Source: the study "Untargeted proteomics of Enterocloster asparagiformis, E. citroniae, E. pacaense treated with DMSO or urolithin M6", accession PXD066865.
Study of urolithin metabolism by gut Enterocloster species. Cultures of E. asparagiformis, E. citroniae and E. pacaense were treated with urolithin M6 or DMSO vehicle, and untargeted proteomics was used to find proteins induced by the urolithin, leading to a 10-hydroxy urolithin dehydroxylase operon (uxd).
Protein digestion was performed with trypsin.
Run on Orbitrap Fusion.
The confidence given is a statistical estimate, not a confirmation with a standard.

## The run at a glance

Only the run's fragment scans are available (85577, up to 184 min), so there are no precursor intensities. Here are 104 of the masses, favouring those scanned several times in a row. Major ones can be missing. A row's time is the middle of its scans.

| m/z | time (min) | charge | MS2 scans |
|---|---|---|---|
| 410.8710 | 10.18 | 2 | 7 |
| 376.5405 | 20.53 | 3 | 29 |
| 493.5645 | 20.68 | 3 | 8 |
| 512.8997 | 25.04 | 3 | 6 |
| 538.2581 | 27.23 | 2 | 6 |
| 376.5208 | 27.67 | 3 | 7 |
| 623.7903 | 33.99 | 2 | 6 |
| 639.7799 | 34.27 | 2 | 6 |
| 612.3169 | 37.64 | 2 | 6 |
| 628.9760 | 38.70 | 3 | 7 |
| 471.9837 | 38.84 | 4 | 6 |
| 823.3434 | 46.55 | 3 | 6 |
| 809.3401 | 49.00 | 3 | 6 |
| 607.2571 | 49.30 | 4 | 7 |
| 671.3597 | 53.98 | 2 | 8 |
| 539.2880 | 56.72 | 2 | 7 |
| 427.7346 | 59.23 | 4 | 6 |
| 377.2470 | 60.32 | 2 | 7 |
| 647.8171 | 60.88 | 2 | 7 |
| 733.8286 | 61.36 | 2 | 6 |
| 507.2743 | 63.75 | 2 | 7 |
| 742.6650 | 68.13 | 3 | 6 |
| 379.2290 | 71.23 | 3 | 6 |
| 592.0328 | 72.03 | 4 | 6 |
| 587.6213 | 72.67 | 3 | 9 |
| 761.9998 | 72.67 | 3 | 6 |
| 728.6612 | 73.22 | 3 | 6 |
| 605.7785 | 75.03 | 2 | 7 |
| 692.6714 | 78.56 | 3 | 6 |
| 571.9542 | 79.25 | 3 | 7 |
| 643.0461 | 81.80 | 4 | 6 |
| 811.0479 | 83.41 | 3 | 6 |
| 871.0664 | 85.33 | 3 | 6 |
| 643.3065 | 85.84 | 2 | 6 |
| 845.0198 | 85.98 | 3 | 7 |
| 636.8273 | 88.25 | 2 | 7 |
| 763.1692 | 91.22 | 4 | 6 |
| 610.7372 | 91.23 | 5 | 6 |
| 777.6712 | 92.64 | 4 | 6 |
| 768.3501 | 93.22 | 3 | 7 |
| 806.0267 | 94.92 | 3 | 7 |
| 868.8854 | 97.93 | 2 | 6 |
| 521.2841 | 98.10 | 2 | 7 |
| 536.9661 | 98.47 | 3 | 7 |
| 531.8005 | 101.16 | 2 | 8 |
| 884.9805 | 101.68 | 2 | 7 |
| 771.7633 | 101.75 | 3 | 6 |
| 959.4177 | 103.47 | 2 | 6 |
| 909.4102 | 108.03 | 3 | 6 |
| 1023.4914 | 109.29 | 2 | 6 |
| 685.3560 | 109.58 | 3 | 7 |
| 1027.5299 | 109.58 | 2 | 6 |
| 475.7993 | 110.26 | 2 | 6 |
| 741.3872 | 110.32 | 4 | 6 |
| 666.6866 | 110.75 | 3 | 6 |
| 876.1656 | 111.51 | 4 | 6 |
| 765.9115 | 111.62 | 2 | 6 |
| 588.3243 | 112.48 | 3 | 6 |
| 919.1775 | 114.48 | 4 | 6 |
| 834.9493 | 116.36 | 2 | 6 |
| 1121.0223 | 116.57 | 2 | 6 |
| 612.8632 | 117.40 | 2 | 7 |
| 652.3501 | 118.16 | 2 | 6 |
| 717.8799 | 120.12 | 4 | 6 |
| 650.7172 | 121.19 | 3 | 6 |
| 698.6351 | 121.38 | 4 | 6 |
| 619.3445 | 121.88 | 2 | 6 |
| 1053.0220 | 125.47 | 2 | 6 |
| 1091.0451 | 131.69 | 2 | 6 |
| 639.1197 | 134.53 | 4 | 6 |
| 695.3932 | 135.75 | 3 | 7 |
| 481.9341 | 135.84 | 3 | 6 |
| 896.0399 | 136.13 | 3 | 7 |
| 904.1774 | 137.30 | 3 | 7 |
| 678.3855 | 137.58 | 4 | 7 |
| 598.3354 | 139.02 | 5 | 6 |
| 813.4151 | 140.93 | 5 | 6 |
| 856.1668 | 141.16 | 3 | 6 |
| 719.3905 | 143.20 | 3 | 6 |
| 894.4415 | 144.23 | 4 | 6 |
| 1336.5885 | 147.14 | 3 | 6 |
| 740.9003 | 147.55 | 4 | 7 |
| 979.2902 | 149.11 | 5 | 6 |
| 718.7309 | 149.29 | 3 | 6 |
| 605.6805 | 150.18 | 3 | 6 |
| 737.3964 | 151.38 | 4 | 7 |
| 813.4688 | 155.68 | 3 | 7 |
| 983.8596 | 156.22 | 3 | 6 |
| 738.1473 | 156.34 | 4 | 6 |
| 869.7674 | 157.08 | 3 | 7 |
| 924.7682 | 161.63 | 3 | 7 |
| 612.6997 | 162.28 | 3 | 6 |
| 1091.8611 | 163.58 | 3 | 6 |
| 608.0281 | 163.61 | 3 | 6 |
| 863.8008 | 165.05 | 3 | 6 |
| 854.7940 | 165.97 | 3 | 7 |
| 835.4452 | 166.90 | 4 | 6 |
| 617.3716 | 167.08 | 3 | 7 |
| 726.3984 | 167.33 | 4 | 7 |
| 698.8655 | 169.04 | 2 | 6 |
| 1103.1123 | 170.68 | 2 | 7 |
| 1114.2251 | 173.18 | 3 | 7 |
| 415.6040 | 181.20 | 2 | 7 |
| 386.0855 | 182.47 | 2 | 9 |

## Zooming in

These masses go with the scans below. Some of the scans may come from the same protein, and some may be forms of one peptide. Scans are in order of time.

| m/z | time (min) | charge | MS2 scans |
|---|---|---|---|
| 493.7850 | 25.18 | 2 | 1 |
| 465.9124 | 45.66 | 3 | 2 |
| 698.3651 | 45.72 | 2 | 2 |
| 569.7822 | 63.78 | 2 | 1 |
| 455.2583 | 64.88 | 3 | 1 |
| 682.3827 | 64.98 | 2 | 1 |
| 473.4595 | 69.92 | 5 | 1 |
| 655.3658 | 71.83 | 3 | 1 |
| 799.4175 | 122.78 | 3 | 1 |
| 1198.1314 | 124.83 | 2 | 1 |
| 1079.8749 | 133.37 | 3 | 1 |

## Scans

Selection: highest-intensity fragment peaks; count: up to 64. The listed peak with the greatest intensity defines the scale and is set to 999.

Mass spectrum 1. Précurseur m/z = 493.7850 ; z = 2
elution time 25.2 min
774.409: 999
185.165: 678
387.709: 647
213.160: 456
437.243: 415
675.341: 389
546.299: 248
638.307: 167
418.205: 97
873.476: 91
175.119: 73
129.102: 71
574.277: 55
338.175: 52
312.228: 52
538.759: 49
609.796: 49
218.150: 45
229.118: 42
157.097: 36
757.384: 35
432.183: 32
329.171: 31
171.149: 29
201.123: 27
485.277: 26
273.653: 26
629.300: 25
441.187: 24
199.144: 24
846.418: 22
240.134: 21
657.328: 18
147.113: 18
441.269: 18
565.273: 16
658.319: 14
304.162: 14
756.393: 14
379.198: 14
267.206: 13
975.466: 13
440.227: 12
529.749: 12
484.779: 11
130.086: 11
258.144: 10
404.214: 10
Proposed peptide: IVVEKNER 99%
Protein: Glucose-1-phosphate adenylyltransferase (glgD, A0A3E2VR19, Enterocloster citroniae)
Labelled peaks:
ion	m/z
int. VV-CO	171.149
y1+	175.119
a2+	185.165
int. VV	199.144
int. VE-CO	201.123
b2+	213.160
int. VE	229.118
int. EK-H2O	240.134
int. EK	258.144
y4++	273.653
y2+	304.162
b3+	312.228
y5-H2O++	329.171
y5++	338.175
y6-NH3++	379.198
y6++	387.709
y3+	418.205
y7++	437.243
b4+	441.269
prec-H2O++	484.779
prec-NH3++	485.277
y4+	546.299
y5-H2O+	657.328
y5-NH3+	658.319
y5+	675.341
y6-H2O+	756.393
y6-NH3+	757.384
y6+	774.409
y7+	873.476

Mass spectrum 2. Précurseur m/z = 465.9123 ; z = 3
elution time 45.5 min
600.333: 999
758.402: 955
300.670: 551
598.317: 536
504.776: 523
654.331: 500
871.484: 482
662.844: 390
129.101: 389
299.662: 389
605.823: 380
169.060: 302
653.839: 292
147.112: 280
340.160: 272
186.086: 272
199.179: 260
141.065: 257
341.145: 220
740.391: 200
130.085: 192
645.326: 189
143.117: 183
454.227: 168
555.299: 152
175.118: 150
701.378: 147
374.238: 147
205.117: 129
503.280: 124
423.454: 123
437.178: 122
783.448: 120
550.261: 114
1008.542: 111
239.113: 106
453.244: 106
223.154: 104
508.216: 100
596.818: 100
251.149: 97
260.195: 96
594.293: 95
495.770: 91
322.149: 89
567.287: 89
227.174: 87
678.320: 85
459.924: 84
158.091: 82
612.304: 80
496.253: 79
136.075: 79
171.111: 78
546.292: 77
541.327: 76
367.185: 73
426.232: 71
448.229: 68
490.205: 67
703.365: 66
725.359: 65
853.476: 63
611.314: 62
Proposed peptide: ANTTHIGTPENIK 99%
Protein: Glucose-1-phosphate adenylyltransferase (glgD, A0A3E2VR19, Enterocloster citroniae)
Labelled peaks:
ion	m/z
y1-H2O+	129.101
y1-NH3+	130.085
int. IG-CO	143.117
y1+	147.112
a2+	158.091
b2-NH3+	169.060
int. IG	171.111
b2+	186.086
int. HI-CO	223.154
int. TH	239.113
int. HI	251.149
y2+	260.195
y5++	300.670
int. TTH-H2O	322.149
int. TTH	340.160
int. PEN	341.145
y3+	374.238
int. TTHI	453.244
int. PENI	454.227
y9-H2O++	495.770
y4+	503.280
y9++	504.776
b5-NH3+	508.216
y10-H2O++	546.292
y10++	555.299
y11-H2O++	596.818
y5+	600.333
y11++	605.823
y12-H2O++	653.839
y12-NH3++	654.331
y12++	662.844
b7-NH3+	678.320
y6+	701.378
y7-H2O+	740.391
y7+	758.402
y8-H2O+	853.476
y8+	871.484
y9+	1008.542

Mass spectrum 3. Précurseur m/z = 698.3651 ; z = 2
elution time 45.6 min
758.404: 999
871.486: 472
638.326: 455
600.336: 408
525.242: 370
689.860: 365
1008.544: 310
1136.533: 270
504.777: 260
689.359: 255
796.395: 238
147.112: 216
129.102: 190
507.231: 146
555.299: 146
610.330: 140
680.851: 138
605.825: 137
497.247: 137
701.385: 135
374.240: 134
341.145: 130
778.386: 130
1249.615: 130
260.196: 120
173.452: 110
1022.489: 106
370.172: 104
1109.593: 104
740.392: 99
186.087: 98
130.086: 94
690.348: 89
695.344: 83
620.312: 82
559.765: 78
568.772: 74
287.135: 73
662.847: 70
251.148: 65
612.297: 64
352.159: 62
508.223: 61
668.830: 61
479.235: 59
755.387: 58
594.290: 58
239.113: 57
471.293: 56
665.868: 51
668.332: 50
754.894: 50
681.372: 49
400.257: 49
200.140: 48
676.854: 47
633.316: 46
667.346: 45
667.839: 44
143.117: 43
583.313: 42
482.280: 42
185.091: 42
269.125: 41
The same neutral mass as scan 2, at another charge and at about the same time. Recurring here: that scan's y6+, y7+, y8+, y9+, y9++, y10++, y11++ and y12++.
Proposed peptide: ANTTHIGTPENIK 99%
Protein: Glucose-1-phosphate adenylyltransferase (glgD, A0A3E2VR19, Enterocloster citroniae)
Labelled peaks:
ion	m/z
y1-H2O+	129.102
y1-NH3+	130.086
y1+	147.112
b2+	186.087
int. TH	239.113
int. HI	251.148
y2+	260.196
b3-H2O+	269.125
b3+	287.135
int. PEN	341.145
b4-H2O+	370.172
y3+	374.240
a5+	497.247
y9++	504.777
b5-H2O+	507.231
b5+	525.242
y10++	555.299
b11-H2O++	559.765
b11++	568.772
y5-NH3+	583.313
y5+	600.336
y11++	605.825
a6+	610.330
b6-H2O+	620.312
b6+	638.326
y12++	662.847
prec-H2O++	689.359
prec-H2O++ isotope	689.860
b7+	695.344
y6+	701.385
y7-H2O+	740.392
y7+	758.404
b8-H2O+	778.386
b8+	796.395
y8+	871.486
y9+	1008.544
b10+	1022.489
y10+	1109.593
b11+	1136.533
b12+	1249.615

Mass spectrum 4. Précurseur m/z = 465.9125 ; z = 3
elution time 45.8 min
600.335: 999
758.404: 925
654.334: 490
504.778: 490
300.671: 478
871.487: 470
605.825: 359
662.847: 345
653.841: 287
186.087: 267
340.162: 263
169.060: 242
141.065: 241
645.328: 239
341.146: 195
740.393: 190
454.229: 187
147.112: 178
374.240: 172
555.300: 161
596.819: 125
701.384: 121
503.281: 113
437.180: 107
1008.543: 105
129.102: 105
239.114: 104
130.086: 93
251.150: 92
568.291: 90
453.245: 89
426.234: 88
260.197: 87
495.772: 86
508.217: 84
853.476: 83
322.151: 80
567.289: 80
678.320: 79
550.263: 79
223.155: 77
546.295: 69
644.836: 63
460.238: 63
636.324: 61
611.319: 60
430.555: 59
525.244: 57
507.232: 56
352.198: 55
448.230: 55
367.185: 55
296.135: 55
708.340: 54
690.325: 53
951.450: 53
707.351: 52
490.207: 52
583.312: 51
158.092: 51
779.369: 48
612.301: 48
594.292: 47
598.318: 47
Same neutral mass as scan 3, at another charge and at about the same time. Recurring here: scan 3's y6+, y7+, y8+, y9+, y9++, y10++, y11++ and y12++.
Proposed peptide: ANTTHIGTPENIK 99%
Protein: Glucose-1-phosphate adenylyltransferase (glgD, A0A3E2VR19, Enterocloster citroniae)
Labelled peaks:
ion	m/z
y1-H2O+	129.102
y1-NH3+	130.086
y1+	147.112
a2+	158.092
b2-NH3+	169.060
b2+	186.087
int. HI-CO	223.155
int. TH	239.114
int. HI	251.150
y2+	260.197
y5++	300.671
int. TTH-H2O	322.151
int. TTH	340.162
int. PEN	341.146
int. THI	352.198
y3+	374.240
int. TTHI	453.245
int. PENI	454.229
prec-NH3+++	460.238
y9-H2O++	495.772
y4+	503.281
y9++	504.778
b5-H2O+	507.232
b5-NH3+	508.217
b5+	525.244
y10-H2O++	546.295
y10++	555.300
y5-NH3+	583.312
y11-H2O++	596.819
y5+	600.335
y11++	605.825
y12-H2O++	653.841
y12-NH3++	654.334
y12++	662.847
b7-NH3+	678.320
y6+	701.384
y7-H2O+	740.393
y7+	758.404
b8-NH3+	779.369
y8-H2O+	853.476
y8+	871.487
y9+	1008.543

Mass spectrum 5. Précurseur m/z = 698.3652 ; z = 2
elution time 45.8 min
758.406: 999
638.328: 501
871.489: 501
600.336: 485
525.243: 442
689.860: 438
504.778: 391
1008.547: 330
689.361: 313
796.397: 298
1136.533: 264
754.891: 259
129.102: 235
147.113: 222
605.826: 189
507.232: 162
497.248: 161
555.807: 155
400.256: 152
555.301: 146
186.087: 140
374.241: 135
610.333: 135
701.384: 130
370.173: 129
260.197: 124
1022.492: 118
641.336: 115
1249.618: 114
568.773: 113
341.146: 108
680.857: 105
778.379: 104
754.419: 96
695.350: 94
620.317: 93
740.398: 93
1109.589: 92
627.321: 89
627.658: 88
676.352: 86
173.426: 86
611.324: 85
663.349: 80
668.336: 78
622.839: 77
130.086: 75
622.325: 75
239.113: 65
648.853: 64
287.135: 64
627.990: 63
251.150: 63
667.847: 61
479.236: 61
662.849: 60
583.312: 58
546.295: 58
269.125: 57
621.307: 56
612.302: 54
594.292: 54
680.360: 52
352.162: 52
The same neutral mass as scan 4, in a different charge state and at about the same time. Recurring here: that scan's y6+, y7+, y8+, y9+, y9++, y10++, y11++ and y12++.
Proposed peptide: ANTTHIGTPENIK 99%
Protein: Glucose-1-phosphate adenylyltransferase (glgD, A0A3E2VR19, Enterocloster citroniae)
Labelled peaks:
ion	m/z
y1-H2O+	129.102
y1-NH3+	130.086
y1+	147.113
b2+	186.087
int. TH	239.113
int. HI	251.150
y2+	260.197
b3-H2O+	269.125
b3+	287.135
int. PEN	341.146
b4-H2O+	370.173
y3+	374.241
a5+	497.248
y9++	504.778
b5-H2O+	507.232
b5+	525.243
y10-H2O++	546.295
y10++	555.301
y10++ isotope	555.807
b11++	568.773
y5-NH3+	583.312
y5+	600.336
y11++	605.826
a6+	610.333
b6-H2O+	620.317
b6+	638.328
y12++	662.849
y12++ isotope	663.349
prec-H2O++	689.361
prec-NH3++	689.860
b7+	695.350
y6+	701.384
y7-H2O+	740.398
y7+	758.406
b8-H2O+	778.379
b8+	796.397
y8+	871.489
y9+	1008.547
b10+	1022.492
y10+	1109.589
b11+	1136.533
b12+	1249.618

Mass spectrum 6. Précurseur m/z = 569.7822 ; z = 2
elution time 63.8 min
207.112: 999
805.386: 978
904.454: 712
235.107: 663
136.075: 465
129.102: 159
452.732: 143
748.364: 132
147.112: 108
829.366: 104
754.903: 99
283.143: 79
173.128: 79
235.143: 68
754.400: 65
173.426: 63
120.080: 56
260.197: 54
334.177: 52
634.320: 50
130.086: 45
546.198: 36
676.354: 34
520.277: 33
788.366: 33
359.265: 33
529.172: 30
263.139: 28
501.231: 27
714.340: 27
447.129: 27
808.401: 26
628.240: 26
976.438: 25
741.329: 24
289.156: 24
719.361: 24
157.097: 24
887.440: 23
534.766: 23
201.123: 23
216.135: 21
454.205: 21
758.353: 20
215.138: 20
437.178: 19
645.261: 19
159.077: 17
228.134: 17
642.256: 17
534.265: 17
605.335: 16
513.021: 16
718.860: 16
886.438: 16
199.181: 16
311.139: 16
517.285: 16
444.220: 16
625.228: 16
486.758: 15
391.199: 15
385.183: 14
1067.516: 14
Proposed peptide: AYVGNNC[+58.0055]VIK 90%
Protein: Glucose-1-phosphate adenylyltransferase (glgD, A0A3E2VR19, Enterocloster citroniae)
Labelled peaks:
ion	m/z
y1-H2O+	129.102
y1-NH3+	130.086
immonium Y	136.075
y1+	147.112
int. VG	157.097
a2+	207.112
b2+	235.107
int. YV-CO	235.143
y2+	260.197
int. YV	263.139
b3+	334.177
y3+	359.265
int. VGNN	385.183
b4+	391.199
y8-NH3++	444.220
int. GNNC[+58.0055]	447.129
y8++	452.732
y4+	520.277
y9++	534.265
y5+	634.320
y6+	748.364
y7-NH3+	788.366
y7+	805.386
y8+	904.454
y9+	1067.516

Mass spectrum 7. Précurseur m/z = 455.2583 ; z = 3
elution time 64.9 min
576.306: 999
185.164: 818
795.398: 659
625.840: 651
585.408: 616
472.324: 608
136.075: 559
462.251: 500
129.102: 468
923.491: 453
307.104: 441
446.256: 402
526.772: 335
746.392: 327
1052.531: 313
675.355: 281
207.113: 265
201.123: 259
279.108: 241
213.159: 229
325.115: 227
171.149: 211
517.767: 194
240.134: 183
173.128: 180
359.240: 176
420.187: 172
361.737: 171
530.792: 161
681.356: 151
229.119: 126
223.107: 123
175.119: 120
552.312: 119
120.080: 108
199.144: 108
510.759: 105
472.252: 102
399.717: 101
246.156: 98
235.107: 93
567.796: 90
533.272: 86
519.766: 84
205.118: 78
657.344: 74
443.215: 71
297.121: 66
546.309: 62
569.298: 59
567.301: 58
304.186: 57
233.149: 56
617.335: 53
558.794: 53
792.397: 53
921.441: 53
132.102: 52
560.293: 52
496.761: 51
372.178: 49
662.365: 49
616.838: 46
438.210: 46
Against scan 1, this peptide measures about 377.20 Da heavier. The peaks in common include that scan's b2+. Shifted by that mass, divided by the ion's charge: scan 1's y1+ to 552.312 (y4+ here), y2+ to 681.356 (y5+ here), y3+ to 795.398 (y6+ here), y4+ to 923.491 (y7+ here), y4++ to 462.251 (y7++ here).
Proposed peptide: IVVEKNERYTL 99%
Protein: Glucose-1-phosphate adenylyltransferase (glgD, A0A3E2VR19, Enterocloster citroniae)
Labelled peaks:
ion	m/z
y1+	132.102
immonium Y	136.075
int. VV-CO	171.149
a2+	185.164
int. VV	199.144
int. VE-CO	201.123
b2+	213.159
int. VE	229.119
y2+	233.149
y7++	462.251
y8-H2O++	517.767
y8++	526.772
y4+	552.312
y9-H2O++	567.301
y9-NH3++	567.796
y9++	576.306
b10++	616.838
b10++ isotope	617.335
y10++	625.840
y5+	681.356
y6+	795.398
y7+	923.491
y8+	1052.531

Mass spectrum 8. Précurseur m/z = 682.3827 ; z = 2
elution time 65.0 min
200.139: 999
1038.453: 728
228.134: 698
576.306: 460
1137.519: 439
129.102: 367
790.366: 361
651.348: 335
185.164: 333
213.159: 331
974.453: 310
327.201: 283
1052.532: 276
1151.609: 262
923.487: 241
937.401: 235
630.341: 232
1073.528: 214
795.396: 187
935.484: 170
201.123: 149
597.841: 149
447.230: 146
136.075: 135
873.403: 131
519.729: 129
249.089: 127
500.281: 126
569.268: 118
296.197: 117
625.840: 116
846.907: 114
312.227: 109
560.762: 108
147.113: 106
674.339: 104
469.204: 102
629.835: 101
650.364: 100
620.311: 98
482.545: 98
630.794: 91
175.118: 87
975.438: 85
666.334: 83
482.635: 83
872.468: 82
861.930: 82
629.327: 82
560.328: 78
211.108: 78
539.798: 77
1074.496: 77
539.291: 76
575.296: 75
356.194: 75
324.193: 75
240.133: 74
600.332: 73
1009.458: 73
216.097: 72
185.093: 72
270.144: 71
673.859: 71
The same neutral mass as scan 7, at another charge and at about the same time. Recurring here: scan 7's b2+, y6+, y7+, y8+, y9++ and y10++.
Proposed peptide: IVVEKNERYTL 98%
Protein: Glucose-1-phosphate adenylyltransferase (glgD, A0A3E2VR19, Enterocloster citroniae)
Labelled peaks:
ion	m/z
immonium Y	136.075
a2+	185.164
b2+	213.159
b3+	312.227
y9++	576.306
y10++	625.840
y6+	795.396
y7+	923.487
y8+	1052.532
y9+	1151.609

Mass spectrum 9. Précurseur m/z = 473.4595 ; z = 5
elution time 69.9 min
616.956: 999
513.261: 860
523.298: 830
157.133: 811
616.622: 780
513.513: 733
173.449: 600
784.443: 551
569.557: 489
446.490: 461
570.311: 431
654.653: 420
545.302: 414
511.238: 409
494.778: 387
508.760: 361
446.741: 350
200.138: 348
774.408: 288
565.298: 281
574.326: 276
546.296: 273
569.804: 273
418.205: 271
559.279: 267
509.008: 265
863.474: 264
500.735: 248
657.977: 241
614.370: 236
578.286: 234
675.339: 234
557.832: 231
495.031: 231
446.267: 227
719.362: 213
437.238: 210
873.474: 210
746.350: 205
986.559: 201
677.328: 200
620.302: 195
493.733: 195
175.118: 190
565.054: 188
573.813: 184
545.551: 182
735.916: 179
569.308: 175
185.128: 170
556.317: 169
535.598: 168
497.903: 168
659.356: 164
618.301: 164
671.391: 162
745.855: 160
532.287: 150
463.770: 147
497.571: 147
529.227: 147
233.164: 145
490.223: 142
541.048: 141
Compared with scan 1, this peptide measures about 1376.71 Da heavier. Recurring here: that scan's y1+, y3+, y4+, y5+, y6+, y7+ and y7++.
Proposed peptide: ANTTHIGTPENIKIVVEKNER 99%
Protein: Glucose-1-phosphate adenylyltransferase (glgD, A0A3E2VR19, Enterocloster citroniae)
Labelled peaks:
ion	m/z
y1+	175.118
y3+	418.205
y7++	437.238
y13+++	523.298
y4+	546.296
y9++	557.832
y10++	614.370
y17+++	659.356
y11++	671.391
y5+	675.339
b7-H2O+	677.328
y12++	735.916
y6+	774.408
y13++	784.443
y15++	863.474
y7+	873.474
y8+	986.559

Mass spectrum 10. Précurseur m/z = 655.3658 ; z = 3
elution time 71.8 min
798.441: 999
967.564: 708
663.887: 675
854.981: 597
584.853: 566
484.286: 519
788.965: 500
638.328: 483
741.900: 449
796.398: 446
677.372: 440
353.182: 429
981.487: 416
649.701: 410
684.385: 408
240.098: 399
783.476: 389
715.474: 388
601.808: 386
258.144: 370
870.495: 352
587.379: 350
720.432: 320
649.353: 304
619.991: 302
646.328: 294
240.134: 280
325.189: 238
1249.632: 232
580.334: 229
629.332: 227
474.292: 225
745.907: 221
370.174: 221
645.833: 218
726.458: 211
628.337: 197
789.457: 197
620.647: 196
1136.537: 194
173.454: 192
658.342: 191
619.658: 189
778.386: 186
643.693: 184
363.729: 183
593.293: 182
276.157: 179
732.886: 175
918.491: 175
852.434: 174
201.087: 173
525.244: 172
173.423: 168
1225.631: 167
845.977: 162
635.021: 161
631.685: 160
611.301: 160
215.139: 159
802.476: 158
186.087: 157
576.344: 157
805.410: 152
Relative to scan 9, this peptide measures about 399.19 Da lighter. Moved by the same mass, divided by the ion's charge: scan 9's y5+ to 276.157 (y2+ here), y7+ to 474.292 (y4+ here), y8+ to 587.379 (y5+ here), y13++ to 584.853 (y10++ here), y15++ to 663.887 (y12++ here).
Proposed peptide: ANTTHIGTPENIKIVVEK 99%
Protein: Glucose-1-phosphate adenylyltransferase (glgD, A0A3E2VR19, Enterocloster citroniae)
Labelled peaks:
ion	m/z
b2+	186.087
y2-H2O+	258.144
y2+	276.157
b4-H2O+	370.174
y4+	474.292
b5+	525.244
y10-NH3++	576.344
y10++	584.853
y5+	587.379
y17+++	631.685
b6+	638.328
y12++	663.887
y6+	715.474
y13++	720.432
b14++	745.907
b8-H2O+	778.386
y14++	788.965
b8+	796.398
b11+	1136.537
b12+	1249.632

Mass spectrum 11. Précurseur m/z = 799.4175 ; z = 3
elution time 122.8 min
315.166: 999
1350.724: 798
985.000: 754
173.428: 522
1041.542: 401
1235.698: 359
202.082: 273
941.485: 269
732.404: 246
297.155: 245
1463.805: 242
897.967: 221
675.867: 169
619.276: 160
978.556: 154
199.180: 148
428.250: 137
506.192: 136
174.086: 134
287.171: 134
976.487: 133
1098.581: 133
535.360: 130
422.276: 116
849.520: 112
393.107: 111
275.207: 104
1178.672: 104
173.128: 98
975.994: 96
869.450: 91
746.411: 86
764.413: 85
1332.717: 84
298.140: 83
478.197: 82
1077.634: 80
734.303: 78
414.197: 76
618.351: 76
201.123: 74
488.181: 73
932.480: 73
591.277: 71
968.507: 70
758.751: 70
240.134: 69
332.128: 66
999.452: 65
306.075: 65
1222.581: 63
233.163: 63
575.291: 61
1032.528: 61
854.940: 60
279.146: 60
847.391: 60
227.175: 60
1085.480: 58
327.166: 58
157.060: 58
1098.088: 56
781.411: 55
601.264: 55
Proposed peptide: NSLISSGC[+58.0055]ILN[+0.9840]GTVENSILFKK 90%
Protein: Glucose-1-phosphate adenylyltransferase (glgD, A0A3E2VR19, Enterocloster citroniae)
Labelled peaks:
ion	m/z
int. SL-CO	173.128
a2+	174.086
int. LI-CO	199.180
int. SL	201.123
b2+	202.082
int. LI	227.175
y2+	275.207
a3+	287.171
b3-H2O+	297.155
b3-NH3+	298.140
int. SGC[+58.0055]	306.075
b3+	315.166
int. GC[+58.0055]I	332.128
int. SSGC[+58.0055]	393.107
y3+	422.276
b4+	428.250
y4+	535.360
y11++	618.351
y12++	675.867
y13++	732.404
y7+	849.520
y15++	869.450
y16++	897.967
y17-H2O++	932.480
y17++	941.485
y18-H2O++	975.994
y18-NH3++	976.487
y8+	978.556
y18++	985.000
y19-H2O++	1032.528
y19++	1041.542
y9+	1077.634
y20++	1098.088
y20++ isotope	1098.581
y10+	1178.672
y11+	1235.698
y12-H2O+	1332.717
y12+	1350.724
y13+	1463.805

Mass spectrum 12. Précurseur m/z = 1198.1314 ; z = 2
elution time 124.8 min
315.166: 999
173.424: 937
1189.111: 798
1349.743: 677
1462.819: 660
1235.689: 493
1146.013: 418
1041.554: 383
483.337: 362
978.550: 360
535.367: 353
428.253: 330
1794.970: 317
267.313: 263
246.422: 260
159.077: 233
Compared with scan 11, this peptide measures about 0.98 Da lighter. Recurring here: scan 11's b3+, b4+, y4+, y8+ and y11+. Moved by the same mass: scan 11's y12+ to 1349.743, y13+ to 1462.819.
Proposed peptide: NSLISSGC[+58.0055]ILNGTVENSILFKK 90%
Protein: Glucose-1-phosphate adenylyltransferase (glgD, A0A3E2VR19, Enterocloster citroniae)
Labelled peaks:
ion	m/z
int. GT	159.077
b3+	315.166
b4+	428.253
y4+	535.367
y8+	978.550
prec-H2O++	1189.111
y11+	1235.689
y12+	1349.743
y13+	1462.819

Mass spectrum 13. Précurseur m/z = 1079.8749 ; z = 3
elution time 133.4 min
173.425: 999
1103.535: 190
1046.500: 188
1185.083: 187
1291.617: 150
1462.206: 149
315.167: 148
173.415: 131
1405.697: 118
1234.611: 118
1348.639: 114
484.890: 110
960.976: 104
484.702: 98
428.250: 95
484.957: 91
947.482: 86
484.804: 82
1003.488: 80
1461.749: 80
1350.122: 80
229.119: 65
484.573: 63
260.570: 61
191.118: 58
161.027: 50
Proposed peptide: NSIILNDVYIGDNTVIENC[+58.0055]IVESRDTIR via the M+1 peak 50%
Protein: Glucose-1-phosphate adenylyltransferase (glgD, A0A3E2VR19, Enterocloster citroniae), if the peptide is right
Labelled peaks:
ion	m/z
b3+	315.167
b4+	428.250
y18++	1046.500
y22++	1291.617
y23++	1348.639
y25++	1461.749

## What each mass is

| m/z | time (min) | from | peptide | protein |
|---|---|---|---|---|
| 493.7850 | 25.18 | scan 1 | IVVEKNER | glgD |
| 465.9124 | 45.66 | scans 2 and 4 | ANTTHIGTPENIK | glgD |
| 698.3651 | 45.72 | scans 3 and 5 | ANTTHIGTPENIK | glgD |
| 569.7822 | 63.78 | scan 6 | AYVGNNC[+58.0055]VIK | glgD |
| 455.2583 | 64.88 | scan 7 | IVVEKNERYTL | glgD |
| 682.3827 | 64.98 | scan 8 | IVVEKNERYTL | glgD |
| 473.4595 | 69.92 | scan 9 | ANTTHIGTPENIKIVVEKNER | glgD |
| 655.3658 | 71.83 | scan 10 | ANTTHIGTPENIKIVVEK | glgD |
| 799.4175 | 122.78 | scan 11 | NSLISSGC[+58.0055]ILN[+0.9840]GTVENSILFKK | glgD |
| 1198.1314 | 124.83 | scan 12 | NSLISSGC[+58.0055]ILNGTVENSILFKK | glgD |
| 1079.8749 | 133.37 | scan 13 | NSIILNDVYIGDNTVIENC[+58.0055]IVESRDTIR via the M+1 peak (uncertain) | glgD, if the peptide is right |

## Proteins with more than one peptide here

- Scans 1, 2, 3, 4, 5, 6, 7, 8, 9, 10, 11 and 12: 7 peptides of Glucose-1-phosphate adenylyltransferase (glgD, A0A3E2VR19, Enterocloster citroniae). These scans cover residues 290-321 and 350-373 of its 373 residues. Scan 13 may belong here too.